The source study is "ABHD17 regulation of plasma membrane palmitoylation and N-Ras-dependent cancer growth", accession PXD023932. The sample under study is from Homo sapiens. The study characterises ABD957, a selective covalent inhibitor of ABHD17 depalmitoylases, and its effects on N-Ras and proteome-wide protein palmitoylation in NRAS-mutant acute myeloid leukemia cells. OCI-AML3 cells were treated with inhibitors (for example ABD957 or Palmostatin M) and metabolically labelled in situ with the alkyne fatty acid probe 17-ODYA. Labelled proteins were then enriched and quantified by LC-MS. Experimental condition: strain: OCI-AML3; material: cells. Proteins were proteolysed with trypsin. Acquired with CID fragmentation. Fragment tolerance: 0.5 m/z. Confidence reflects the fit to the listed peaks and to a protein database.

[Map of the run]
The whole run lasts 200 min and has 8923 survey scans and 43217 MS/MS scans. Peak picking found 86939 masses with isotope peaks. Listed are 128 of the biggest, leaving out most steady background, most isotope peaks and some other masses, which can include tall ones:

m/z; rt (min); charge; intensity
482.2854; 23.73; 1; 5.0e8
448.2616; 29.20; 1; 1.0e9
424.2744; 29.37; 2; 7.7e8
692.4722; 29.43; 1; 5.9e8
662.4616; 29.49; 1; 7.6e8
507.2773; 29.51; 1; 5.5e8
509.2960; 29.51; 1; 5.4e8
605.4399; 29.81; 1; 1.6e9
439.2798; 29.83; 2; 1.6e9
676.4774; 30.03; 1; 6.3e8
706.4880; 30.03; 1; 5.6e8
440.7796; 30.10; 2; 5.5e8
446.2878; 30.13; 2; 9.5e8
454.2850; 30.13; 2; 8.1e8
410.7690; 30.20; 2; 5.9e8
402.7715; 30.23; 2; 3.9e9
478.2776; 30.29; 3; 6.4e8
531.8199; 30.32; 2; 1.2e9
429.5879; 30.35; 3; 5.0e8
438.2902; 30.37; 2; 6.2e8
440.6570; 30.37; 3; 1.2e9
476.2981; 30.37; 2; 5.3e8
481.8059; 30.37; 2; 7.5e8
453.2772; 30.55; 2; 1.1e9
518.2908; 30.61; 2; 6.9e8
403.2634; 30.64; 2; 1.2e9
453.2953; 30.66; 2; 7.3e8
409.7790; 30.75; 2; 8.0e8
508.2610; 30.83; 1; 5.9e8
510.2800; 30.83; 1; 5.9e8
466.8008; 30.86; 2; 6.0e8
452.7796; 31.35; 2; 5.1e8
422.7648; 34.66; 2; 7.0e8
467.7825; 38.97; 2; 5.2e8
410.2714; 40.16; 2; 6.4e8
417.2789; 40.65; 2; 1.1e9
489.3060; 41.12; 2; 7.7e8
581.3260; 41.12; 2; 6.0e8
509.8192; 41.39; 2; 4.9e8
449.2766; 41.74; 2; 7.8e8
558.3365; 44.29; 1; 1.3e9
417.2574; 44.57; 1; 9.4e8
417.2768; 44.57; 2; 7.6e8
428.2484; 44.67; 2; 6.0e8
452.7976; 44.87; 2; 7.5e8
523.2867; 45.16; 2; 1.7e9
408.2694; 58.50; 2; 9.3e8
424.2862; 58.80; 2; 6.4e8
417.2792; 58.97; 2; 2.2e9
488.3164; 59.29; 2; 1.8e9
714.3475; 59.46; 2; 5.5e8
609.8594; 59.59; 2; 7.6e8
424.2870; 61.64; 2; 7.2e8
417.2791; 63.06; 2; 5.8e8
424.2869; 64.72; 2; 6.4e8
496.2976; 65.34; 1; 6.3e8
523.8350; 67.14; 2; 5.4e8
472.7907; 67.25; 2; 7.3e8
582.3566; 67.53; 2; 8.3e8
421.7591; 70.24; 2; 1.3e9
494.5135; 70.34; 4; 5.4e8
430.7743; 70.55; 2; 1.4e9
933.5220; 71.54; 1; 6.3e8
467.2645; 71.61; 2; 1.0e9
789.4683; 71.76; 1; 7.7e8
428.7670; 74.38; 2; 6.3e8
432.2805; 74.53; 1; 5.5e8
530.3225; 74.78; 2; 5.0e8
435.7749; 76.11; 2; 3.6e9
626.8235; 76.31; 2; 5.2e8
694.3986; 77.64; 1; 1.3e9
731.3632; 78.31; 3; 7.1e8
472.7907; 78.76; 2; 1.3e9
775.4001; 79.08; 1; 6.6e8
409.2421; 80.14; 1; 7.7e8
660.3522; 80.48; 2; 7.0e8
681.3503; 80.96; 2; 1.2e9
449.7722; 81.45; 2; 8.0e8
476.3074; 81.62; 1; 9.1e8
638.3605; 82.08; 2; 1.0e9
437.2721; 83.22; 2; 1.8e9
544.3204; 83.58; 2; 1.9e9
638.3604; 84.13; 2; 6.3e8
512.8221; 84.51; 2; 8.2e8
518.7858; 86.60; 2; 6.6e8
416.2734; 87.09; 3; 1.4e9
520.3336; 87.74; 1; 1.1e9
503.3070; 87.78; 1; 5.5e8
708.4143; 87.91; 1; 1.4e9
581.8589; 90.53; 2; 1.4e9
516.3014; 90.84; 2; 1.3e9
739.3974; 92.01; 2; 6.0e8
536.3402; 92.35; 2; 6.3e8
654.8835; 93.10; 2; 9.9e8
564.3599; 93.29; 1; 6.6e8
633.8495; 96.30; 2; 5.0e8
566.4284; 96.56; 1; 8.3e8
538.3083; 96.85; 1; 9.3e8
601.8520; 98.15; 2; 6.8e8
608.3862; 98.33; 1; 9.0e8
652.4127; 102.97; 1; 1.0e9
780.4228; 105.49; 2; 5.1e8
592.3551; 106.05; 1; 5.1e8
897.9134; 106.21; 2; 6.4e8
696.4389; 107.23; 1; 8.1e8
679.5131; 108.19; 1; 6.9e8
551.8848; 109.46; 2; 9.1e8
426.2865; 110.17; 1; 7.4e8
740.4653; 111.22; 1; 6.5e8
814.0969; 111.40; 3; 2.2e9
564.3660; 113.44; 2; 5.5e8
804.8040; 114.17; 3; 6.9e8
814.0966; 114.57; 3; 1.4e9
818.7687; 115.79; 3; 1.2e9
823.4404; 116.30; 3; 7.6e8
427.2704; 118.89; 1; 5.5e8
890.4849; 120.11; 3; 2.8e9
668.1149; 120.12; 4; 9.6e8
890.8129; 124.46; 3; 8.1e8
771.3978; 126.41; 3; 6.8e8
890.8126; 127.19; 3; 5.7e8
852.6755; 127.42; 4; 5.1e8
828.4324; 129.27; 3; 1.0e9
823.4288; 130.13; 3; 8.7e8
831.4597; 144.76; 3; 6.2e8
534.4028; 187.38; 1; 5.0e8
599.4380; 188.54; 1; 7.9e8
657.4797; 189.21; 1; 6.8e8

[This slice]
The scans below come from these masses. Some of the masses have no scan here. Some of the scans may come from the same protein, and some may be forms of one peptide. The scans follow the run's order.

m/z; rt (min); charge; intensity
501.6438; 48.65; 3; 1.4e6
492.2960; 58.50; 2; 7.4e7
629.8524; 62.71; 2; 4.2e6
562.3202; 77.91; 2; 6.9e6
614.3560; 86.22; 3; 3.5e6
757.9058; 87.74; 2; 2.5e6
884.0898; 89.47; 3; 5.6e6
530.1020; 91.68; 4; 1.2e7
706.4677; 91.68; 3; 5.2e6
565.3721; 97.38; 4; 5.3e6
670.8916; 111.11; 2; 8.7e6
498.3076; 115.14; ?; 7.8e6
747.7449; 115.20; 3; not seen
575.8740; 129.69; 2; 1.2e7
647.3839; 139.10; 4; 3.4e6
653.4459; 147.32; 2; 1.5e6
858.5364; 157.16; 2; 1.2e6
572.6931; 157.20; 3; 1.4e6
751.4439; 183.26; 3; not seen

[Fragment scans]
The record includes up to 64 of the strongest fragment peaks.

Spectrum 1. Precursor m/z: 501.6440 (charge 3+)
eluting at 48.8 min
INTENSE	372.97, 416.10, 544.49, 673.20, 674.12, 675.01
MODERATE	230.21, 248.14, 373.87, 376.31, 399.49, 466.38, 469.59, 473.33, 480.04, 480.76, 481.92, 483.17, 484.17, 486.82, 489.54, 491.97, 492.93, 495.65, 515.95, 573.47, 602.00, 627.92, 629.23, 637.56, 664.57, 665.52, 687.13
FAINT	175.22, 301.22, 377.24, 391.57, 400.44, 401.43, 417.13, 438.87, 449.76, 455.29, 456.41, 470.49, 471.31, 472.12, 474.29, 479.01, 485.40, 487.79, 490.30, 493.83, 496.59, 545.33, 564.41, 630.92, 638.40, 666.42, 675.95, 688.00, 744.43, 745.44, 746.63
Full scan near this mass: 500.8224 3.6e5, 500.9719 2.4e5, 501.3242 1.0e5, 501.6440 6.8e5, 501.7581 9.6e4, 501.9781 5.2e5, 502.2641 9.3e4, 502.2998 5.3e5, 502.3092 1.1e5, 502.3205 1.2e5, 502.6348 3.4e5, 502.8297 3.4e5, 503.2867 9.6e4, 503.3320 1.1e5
Match: (+229.16)-ADAGEK(+229.16)PK(+229.16)
Estimated probability: 99%
Identified fragments:
- y1, 376.31
- y2, 473.33
- y4 2+, 480.04
- y6 2+, 544.49
- b1, 301.22
- b2, 416.10
- b5, 673.20
- b6 2+, 515.95
- precursor-H2O 3+, 495.65
- y1 M+1, 377.24
- b2 M+1, 417.13
- y2 M+1, 474.29

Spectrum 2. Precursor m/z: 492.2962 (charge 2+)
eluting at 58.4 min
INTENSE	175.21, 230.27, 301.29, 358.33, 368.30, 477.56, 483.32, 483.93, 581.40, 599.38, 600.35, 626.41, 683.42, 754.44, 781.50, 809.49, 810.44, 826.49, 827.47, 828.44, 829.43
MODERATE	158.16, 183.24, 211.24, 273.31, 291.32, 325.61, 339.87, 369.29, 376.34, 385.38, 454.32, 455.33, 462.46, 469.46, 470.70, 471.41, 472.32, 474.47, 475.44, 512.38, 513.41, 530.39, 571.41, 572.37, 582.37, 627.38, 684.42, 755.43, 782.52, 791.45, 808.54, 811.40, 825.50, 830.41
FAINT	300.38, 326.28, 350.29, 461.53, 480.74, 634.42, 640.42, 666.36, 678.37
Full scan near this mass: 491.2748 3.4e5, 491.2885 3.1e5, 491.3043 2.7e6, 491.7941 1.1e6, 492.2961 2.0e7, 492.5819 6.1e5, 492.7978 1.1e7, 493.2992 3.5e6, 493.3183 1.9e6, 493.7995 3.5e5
Match: (+229.16)-AGPGSPLR
Estimated probability: 99%
Identified fragments:
- y1, 175.21
- y3, 385.38
- y6, 626.41
- y7, 683.42
- b1, 301.29
- b2, 358.33
- b4, 512.38
- b5, 599.38
- b7, 809.49
- y1-NH3, 158.16
- y3-NH3, 368.30
- y4-H2O, 454.32
- y7-NH3, 666.36
- b5-H2O, 581.40
- b6-H2O, 678.37
- b7-H2O, 791.45
- a1, 273.31
- a5, 571.41
- a7, 781.50
- precursor-H2O 2+, 483.32
- y3-NH3 M+1, 369.29
- b4 M+1, 513.41
- b5-H2O M+1, 582.37
- b5 M+1, 600.35
- y6 M+1, 627.38
- y7 M+1, 684.42
- b7 M+1, 810.44

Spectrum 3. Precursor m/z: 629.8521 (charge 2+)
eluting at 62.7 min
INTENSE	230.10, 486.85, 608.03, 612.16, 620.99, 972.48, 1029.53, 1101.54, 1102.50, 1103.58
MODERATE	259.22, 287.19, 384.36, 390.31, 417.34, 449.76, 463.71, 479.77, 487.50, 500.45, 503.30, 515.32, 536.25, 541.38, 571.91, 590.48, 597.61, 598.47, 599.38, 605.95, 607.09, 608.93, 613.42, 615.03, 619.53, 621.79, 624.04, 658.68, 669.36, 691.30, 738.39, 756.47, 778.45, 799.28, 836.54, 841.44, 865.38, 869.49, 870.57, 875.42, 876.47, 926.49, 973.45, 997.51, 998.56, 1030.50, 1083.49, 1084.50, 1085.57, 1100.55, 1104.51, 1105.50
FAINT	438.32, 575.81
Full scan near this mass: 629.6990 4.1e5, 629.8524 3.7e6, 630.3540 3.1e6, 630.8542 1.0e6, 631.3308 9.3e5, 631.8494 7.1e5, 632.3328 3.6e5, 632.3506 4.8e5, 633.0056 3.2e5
Match: (+229.16)-GPPSTSLGASR
Estimated probability: 99%
Identified fragments:
- y4, 390.31
- y5, 503.30
- y7, 691.30
- y8, 778.45
- y9, 875.42
- y9 2+, 438.32
- y10, 972.48
- y10 2+, 486.85
- b1, 287.19
- b2, 384.36
- b5, 669.36
- b6, 756.47
- b7, 869.49
- b8, 926.49
- b9, 997.51
- b10, 1084.50
- b6-H2O, 738.39
- a1, 259.22
- a7, 841.44
- precursor-H2O 2+, 620.99
- b7 M+1, 870.57
- y9 M+1, 876.47
- y10 M+1, 973.45
- b9 M+1, 998.56
- b10 M+1, 1085.57

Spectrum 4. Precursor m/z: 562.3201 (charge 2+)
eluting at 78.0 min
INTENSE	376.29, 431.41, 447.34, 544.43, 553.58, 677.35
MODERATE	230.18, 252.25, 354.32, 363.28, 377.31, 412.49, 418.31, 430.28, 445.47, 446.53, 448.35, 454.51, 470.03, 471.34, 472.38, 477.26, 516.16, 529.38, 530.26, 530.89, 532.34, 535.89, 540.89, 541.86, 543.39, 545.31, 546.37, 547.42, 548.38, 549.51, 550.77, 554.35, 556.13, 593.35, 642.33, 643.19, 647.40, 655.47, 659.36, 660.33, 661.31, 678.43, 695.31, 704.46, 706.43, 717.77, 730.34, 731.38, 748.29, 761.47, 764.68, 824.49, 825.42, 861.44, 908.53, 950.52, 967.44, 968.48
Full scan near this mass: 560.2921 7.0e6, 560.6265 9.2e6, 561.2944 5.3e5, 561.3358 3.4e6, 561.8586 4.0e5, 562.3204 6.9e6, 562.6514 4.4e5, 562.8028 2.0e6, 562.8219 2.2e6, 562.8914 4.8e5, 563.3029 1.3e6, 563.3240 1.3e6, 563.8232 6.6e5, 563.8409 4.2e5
Match: TNFNSIAK(+229.16)
Estimated probability: 98%
Identified fragments:
- y1, 376.29
- y2, 447.34
- y4, 647.40
- y5, 761.47
- y6, 908.53
- b3, 363.28
- b4, 477.26
- b6, 677.35
- b7, 748.29
- y2-NH3, 430.28
- y3-NH3, 543.39
- b6-H2O, 659.36
- b7-H2O, 730.34
- b7-NH3, 731.38
- precursor-H2O 2+, 553.58
- y1 M+1, 377.31
- y2 M+1, 448.35
- b6 M+1, 678.43

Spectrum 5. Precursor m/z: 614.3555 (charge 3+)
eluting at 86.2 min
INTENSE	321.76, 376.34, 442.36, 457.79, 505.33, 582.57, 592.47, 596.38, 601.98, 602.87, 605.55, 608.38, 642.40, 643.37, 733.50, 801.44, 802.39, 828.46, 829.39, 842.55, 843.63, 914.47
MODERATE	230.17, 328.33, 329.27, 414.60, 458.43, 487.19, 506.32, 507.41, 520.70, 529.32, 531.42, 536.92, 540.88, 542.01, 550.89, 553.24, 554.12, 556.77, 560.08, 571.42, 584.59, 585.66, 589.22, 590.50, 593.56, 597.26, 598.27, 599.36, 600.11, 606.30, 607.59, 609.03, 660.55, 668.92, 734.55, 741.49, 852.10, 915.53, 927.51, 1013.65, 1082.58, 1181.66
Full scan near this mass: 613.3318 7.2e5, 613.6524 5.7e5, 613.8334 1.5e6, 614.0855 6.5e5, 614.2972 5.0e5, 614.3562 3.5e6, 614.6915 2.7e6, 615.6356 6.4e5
Match: (+229.16)-AVESGQLVSVHEK(+229.16)
Estimated probability: 99%
Identified fragments:
- y1, 376.34
- y2, 505.33
- y3, 642.40
- y3 2+, 321.76
- y4, 741.49
- y5, 828.46
- y6, 927.51
- y7 2+, 520.70
- b3, 529.32
- b6, 801.44
- b7, 914.47
- b7 2+, 457.79
- b8, 1013.65
- b9 2+, 550.89
- b11 2+, 668.92
- b12 2+, 733.50
- b9-H2O, 1082.58
- b9-H2O 2+, 542.01
- b10-H2O, 1181.66
- precursor-H2O 3+, 608.38
- y2 M+1, 506.32
- y3 M+1, 643.37
- b6 M+1, 802.39
- y5 M+1, 829.39
- b7 M+1, 915.53

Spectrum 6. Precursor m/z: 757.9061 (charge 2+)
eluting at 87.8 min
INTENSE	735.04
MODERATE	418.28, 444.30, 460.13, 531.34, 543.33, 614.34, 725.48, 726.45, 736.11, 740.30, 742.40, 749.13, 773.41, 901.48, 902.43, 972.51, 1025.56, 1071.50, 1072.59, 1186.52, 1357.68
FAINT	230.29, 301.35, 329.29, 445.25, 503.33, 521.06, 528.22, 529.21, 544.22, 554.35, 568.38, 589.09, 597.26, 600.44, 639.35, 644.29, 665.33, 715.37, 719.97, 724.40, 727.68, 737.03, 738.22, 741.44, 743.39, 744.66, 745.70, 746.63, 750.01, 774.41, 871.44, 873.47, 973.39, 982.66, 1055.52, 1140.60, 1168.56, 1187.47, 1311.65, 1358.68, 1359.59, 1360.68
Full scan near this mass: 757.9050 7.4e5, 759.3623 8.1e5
Match: (+229.16)-VDVTEQPGLS(+27.99)GR
Estimated probability: 85%
Identified fragments:
- y4, 460.13
- y6, 614.34
- y7, 742.40
- y8, 871.44
- y9, 972.51
- y10, 1071.50
- y11, 1186.52
- b1, 329.29
- b2, 444.30
- b3, 543.33
- b4, 644.29
- b5, 773.41
- b6, 901.48
- b8, 1055.52
- y6-NH3, 597.26
- y7-H2O, 724.40
- a1, 301.35
- a6, 873.47
- a9, 1140.60
- precursor-H2O 2+, 749.13
- b2 M+1, 445.25
- b3 M+1, 544.22
- y7 M+1, 743.39
- b5 M+1, 774.41
- b6 M+1, 902.43
- y9 M+1, 973.39
- y10 M+1, 1072.59
- y11 M+1, 1187.47

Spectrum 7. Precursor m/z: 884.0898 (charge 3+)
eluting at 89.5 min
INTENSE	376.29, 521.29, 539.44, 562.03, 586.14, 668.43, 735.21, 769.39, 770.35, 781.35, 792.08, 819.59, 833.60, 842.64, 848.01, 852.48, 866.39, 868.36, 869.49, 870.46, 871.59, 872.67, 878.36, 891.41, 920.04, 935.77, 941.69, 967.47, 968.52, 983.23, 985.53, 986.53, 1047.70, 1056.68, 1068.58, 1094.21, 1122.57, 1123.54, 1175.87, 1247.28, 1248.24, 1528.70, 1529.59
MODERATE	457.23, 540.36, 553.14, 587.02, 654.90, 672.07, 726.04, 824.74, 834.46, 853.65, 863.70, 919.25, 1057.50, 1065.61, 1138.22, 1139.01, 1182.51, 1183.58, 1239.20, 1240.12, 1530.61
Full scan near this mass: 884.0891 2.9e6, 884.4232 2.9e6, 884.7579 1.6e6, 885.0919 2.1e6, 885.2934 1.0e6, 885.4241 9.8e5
Match: (+229.16)-AYGPYSVTNC(+57.02)GEHDTTEYK(+229.16)
Estimated probability: 99%
Identified fragments:
- y1, 376.29
- y2, 539.44
- y3, 668.43
- y4, 769.39
- y5, 870.46
- y6, 985.53
- y7, 1122.57
- y9 2+, 654.90
- y10 2+, 735.21
- y11 2+, 792.08
- y12 2+, 842.64
- y14 2+, 935.77
- y16 2+, 1065.61
- y17 2+, 1094.21
- y18 2+, 1175.87
- b3, 521.29
- b5, 781.35
- b6, 868.36
- b7, 967.47
- b8, 1068.58
- b9, 1182.51
- b10 2+, 672.07
- b12, 1528.70
- b13 2+, 833.60
- b15 2+, 941.69
- b17 2+, 1056.68
- b18 2+, 1138.22
- y10-H2O 2+, 726.04
- b17-H2O 2+, 1047.70
- y12 3+ or y7 2+, 562.03
- precursor-H2O 3+, 878.36
- y2 M+1, 540.36
- y4 M+1, 770.35
- y5 M+1, 871.59
- y6 M+1, 986.53
- y7 M+1, 1123.54
- b9 M+1, 1183.58
- b12 M+1, 1529.59

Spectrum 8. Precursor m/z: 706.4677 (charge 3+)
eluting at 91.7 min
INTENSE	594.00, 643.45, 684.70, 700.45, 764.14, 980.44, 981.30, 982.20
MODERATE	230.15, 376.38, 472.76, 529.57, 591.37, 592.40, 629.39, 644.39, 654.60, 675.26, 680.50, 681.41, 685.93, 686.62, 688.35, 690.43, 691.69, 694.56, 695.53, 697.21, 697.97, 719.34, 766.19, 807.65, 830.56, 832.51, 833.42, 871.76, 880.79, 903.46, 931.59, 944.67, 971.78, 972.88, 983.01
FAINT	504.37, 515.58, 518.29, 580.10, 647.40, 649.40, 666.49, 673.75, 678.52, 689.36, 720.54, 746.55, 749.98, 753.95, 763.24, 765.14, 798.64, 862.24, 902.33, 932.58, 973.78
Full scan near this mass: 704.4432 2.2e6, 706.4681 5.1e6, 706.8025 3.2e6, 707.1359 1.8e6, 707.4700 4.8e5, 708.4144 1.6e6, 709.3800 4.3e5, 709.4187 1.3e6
Match: (+229.16)-K(+229.16)K(+229.16)LEVLQSQK(+229.16)
Estimated probability: 99%
Identified fragments:
- y1, 376.38
- y2, 504.37
- y3, 591.37
- y4, 719.34
- y5, 832.51
- y6, 931.59
- b2, 944.67
- b3 2+, 529.57
- b4 2+, 594.00
- b5 2+, 643.45
- b7 2+, 764.14
- b8 2+, 807.65
- b9 2+, 871.76
- y3 M+1, 592.40
- y5 M+1, 833.42
- y6 M+1, 932.58

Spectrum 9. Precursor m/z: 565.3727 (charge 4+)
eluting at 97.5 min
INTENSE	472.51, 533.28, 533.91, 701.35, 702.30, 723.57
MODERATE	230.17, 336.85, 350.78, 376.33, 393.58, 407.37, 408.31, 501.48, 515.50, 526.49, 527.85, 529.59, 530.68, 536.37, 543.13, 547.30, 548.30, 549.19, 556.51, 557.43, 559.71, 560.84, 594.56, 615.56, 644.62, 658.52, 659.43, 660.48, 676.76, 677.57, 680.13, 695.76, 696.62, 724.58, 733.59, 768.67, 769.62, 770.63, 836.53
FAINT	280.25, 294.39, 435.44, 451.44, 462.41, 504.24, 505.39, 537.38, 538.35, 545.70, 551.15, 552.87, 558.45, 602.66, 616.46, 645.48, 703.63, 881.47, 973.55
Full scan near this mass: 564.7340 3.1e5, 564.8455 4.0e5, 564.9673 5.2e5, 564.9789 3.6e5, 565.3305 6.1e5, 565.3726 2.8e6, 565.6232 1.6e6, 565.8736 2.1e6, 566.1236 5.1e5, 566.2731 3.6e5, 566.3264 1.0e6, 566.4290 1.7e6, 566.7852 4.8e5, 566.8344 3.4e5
Match: (+229.16)-K(+229.16)LLSESAQPLK(+229.16)K(+229.16)
Estimated probability: 99%
Identified fragments:
- y1, 376.33
- y2, 733.59
- y4 2+, 472.51
- y7 2+, 615.56
- y8 2+, 680.13
- y9 2+, 723.57
- y11 2+, 836.53
- b2 2+, 350.78
- b3 2+, 407.37
- b5 2+, 515.50
- b7 2+, 594.56
- b8 2+, 658.52

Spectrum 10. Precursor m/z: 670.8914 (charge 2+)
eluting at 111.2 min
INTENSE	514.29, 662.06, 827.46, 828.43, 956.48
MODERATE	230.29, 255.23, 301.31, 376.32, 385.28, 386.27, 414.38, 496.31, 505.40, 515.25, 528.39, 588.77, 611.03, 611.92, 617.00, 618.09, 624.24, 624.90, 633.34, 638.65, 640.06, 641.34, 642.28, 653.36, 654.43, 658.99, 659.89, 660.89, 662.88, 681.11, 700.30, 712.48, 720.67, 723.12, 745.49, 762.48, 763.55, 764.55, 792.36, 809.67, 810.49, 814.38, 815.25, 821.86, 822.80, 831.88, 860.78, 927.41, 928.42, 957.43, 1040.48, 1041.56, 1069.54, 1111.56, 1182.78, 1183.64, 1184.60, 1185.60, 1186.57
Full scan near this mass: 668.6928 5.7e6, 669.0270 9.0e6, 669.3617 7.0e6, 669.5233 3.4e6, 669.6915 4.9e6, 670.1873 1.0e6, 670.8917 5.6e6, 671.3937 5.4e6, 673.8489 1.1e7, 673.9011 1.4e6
Match: (+229.16)-AINIADELPR
Estimated probability: 99%
Identified fragments:
- y3, 385.28
- y4, 514.29
- y6, 700.30
- y8, 927.41
- y9, 1040.48
- b1, 301.31
- b2, 414.38
- b3, 528.39
- b4, 641.34
- b5, 712.48
- b6, 827.46
- b7, 956.48
- b8, 1069.54
- y2-NH3, 255.23
- y4-H2O, 496.31
- precursor-H2O 2+, 662.06
- y4 M+1, 515.25
- b6 M+1, 828.43
- b7 M+1, 957.43

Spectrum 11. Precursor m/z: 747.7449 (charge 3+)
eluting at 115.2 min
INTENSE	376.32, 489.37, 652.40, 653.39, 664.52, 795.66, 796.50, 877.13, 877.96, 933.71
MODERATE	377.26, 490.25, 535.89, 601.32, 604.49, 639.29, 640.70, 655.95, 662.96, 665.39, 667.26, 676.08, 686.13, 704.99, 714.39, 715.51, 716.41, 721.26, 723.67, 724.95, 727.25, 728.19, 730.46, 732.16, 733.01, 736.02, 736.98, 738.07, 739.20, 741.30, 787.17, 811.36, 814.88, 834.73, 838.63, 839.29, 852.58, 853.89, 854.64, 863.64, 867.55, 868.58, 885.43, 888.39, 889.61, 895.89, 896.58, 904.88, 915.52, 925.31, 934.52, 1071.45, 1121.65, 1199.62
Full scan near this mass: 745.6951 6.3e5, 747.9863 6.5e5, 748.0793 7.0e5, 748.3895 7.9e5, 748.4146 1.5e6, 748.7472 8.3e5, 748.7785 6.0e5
Match: (+229.16)-EEIIGNGEQQYVYLK(+229.16)
Estimated probability: 99%
Identified fragments:
- y1, 376.32
- y2, 489.37
- y3, 652.40
- y10 2+, 736.02
- b3, 601.32
- b4, 714.39
- b6, 885.43
- b8, 1071.45
- b9, 1199.62
- b10 2+, 664.52
- b12 2+, 795.66
- b13 2+, 877.13
- b14 2+, 933.71
- y5-H2O, 896.58
- b6-H2O, 867.55
- b11-H2O 2+, 736.98
- y1 M+1, 377.26
- y2 M+1, 490.25
- y3 M+1, 653.39
- b4 M+1, 715.51

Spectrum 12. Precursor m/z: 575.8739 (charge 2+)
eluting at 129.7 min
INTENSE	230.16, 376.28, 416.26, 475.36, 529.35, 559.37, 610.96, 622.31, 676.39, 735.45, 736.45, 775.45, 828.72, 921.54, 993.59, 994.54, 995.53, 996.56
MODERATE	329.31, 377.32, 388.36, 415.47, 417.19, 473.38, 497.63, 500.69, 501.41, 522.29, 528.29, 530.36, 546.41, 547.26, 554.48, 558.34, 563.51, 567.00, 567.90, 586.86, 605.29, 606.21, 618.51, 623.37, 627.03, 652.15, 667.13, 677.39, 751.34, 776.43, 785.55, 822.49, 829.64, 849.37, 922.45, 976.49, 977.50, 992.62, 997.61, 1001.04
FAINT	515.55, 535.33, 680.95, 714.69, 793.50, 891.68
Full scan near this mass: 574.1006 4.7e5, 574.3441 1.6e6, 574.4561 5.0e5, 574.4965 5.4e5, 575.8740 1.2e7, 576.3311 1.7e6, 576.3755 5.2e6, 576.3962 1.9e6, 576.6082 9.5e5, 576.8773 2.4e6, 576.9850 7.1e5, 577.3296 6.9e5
Match: no reliable match

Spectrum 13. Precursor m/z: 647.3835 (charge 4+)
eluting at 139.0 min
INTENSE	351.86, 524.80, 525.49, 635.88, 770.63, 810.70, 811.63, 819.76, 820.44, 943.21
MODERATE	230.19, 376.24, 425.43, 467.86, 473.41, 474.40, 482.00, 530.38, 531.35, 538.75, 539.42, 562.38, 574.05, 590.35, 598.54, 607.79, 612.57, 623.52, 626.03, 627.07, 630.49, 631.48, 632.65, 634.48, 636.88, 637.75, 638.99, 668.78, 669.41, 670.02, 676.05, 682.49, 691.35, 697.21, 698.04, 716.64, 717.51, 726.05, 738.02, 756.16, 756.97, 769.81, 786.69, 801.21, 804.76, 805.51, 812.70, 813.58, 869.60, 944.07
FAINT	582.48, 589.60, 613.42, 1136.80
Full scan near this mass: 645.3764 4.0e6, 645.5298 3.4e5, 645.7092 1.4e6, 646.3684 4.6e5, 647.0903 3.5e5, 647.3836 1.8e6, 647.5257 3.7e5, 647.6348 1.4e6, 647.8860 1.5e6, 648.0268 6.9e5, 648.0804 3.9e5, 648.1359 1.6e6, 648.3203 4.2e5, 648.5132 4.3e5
Match: (+229.16)-K(+229.16)DFINFISDK(+229.16)EWK(+229.16)
Estimated probability: 99%
Identified fragments:
- y1, 376.24
- y2, 562.38
- y3, 691.35
- y4 2+, 524.80
- y5 2+, 582.48
- y6 2+, 626.03
- y7 2+, 682.49
- y8 2+, 756.16
- y10 2+, 869.60
- y11 2+, 943.21
- b2 2+, 351.86
- b3 2+, 425.43
- b4 2+, 482.00
- b5 2+, 538.75
- b6 2+, 612.57
- b7 2+, 668.78
- b9 2+, 769.81
- b11 3+, 676.05

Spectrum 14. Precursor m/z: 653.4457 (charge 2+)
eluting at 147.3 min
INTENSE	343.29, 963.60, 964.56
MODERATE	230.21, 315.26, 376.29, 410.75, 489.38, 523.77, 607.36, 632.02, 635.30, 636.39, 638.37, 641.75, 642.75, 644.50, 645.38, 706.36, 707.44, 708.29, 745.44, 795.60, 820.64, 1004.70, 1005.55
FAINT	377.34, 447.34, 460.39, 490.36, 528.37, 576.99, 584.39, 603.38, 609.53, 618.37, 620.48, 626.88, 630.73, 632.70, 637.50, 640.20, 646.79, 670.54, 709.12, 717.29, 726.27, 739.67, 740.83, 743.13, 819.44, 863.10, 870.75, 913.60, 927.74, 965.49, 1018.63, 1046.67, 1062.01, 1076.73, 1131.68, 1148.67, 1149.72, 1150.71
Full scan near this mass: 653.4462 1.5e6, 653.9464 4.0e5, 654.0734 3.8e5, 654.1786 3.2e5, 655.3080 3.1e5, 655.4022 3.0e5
Match: (+229.16)-LPAPVLVVLR
Estimated probability: 98%
Identified fragments:
- y7, 795.60
- y9, 963.60
- b1, 343.29
- b5, 707.44
- b6, 820.64
- b8, 1018.63
- b9, 1131.68
- a1, 315.26
- precursor-H2O 2+, 644.50
- y9 M+1, 964.56

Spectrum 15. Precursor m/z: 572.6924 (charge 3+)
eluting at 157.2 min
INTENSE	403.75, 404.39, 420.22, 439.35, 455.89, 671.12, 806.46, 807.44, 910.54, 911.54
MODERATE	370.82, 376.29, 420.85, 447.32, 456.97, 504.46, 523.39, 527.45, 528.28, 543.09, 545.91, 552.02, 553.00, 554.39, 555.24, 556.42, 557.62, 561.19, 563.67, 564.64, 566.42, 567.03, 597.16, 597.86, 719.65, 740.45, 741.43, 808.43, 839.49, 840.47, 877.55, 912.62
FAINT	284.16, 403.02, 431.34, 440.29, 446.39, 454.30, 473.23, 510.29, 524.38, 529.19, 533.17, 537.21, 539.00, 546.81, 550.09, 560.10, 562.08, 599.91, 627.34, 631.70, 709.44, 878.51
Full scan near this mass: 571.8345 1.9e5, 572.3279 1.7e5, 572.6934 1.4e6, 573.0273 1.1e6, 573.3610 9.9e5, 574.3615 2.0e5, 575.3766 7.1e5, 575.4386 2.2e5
Match: (+229.16)-QGVLLVAPWFK(+229.16)
Estimated probability: 99%
Identified fragments:
- y1, 376.29
- y2, 523.39
- y3, 709.44
- y4, 806.46
- y4 2+, 403.75
- y5, 877.55
- y5 2+, 439.35
- b4, 627.34
- b5, 740.45
- b5 2+, 370.82
- b6, 839.49
- b6 2+, 420.22
- b7, 910.54
- b7 2+, 455.89
- b10 2+, 671.12
- y2 M+1, 524.38
- b5 M+1, 741.43
- y4 M+1, 807.44
- b6 M+1, 840.47
- y5 M+1, 878.51
- b7 M+1, 911.54

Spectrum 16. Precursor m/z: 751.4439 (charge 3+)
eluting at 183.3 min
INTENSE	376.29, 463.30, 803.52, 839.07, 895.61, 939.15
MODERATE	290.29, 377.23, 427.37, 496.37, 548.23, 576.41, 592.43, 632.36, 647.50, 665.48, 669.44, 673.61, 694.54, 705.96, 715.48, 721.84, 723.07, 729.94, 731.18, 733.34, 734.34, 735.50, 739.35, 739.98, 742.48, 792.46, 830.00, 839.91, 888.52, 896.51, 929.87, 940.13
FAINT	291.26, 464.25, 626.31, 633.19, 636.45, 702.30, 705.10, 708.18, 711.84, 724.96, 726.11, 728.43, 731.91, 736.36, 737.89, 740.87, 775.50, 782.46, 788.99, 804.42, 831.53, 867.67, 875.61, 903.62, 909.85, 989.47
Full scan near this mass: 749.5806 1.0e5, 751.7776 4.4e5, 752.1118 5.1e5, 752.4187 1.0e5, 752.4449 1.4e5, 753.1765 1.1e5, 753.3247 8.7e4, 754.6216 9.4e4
Match: TGVTGPYVLGTGLILYALSK(+229.16)
Estimated probability: 90%
Identified fragments:
- y1, 376.29
- y2, 463.30
- y3, 576.41
- y4, 647.50
- y12 2+, 739.35
- y13 2+, 788.99
- b8, 775.50
- b9, 888.52
- b15 2+, 721.84
- b16 2+, 803.52
- b17 2+, 839.07
- b18 2+, 895.61
- b19 2+, 939.15
- y5-H2O, 792.46
- y1 M+1, 377.23
- y2 M+1, 464.25

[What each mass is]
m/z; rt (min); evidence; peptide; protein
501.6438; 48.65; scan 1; (+229.16)-ADAGEK(+229.16)PK(+229.16); QARS1
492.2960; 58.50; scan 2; (+229.16)-AGPGSPLR; PTPN6
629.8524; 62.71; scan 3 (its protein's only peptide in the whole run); (+229.16)-GPPSTSLGASR; MYO1F (rests on one peptide)
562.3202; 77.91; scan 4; TNFNSIAK(+229.16); ABHD11
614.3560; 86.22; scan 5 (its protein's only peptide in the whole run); (+229.16)-AVESGQLVSVHEK(+229.16); UTP23 (rests on one peptide)
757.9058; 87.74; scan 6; (+229.16)-VDVTEQPGLS(+27.99)GR; TMX1
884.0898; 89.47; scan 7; (+229.16)-AYGPYSVTNC(+57.02)GEHDTTEYK(+229.16); PTPN6
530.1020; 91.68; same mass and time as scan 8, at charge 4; (+229.16)-K(+229.16)K(+229.16)LEVLQSQK(+229.16); PTPN6
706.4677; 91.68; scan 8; (+229.16)-K(+229.16)K(+229.16)LEVLQSQK(+229.16); PTPN6
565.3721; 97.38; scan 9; (+229.16)-K(+229.16)LLSESAQPLK(+229.16)K(+229.16); TMX1
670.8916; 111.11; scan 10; (+229.16)-AINIADELPR; ABHD11
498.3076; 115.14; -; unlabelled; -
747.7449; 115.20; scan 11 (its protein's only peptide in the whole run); (+229.16)-EEIIGNGEQQYVYLK(+229.16); LACTB2 (rests on one peptide)
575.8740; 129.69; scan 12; unlabelled; -
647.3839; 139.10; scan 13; (+229.16)-K(+229.16)DFINFISDK(+229.16)EWK(+229.16); TMX1
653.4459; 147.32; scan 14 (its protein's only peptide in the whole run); (+229.16)-LPAPVLVVLR; ARHGAP4 (rests on one peptide)
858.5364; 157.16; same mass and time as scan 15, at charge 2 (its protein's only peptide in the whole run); (+229.16)-QGVLLVAPWFK(+229.16); SLC23A2 (rests on one peptide)
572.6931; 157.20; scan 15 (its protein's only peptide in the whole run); (+229.16)-QGVLLVAPWFK(+229.16); SLC23A2 (rests on one peptide)
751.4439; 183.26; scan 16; TGVTGPYVLGTGLILYALSK(+229.16); ATP5PB

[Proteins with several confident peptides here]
- Scans 2, 7 and 8: 3 peptides of Tyrosine-protein phosphatase non-receptor type 6 (PTPN6, P29350). These scans cover residues 156-163, 373-391 and 521-530 of its 595 residues.
- Scans 4 and 10: 2 peptides of sn-1-specific diacylglycerol lipase ABHD11 (ABHD11, Q8NFV4). These scans cover residues 71-78 and 177-186 of its 306 residues.
- Scans 6, 9 and 13: 3 peptides of Thioredoxin-related transmembrane protein 1 (TMX1, Q9H3N1). These scans cover residues 83-94, 121-133 and 223-234 of its 280 residues.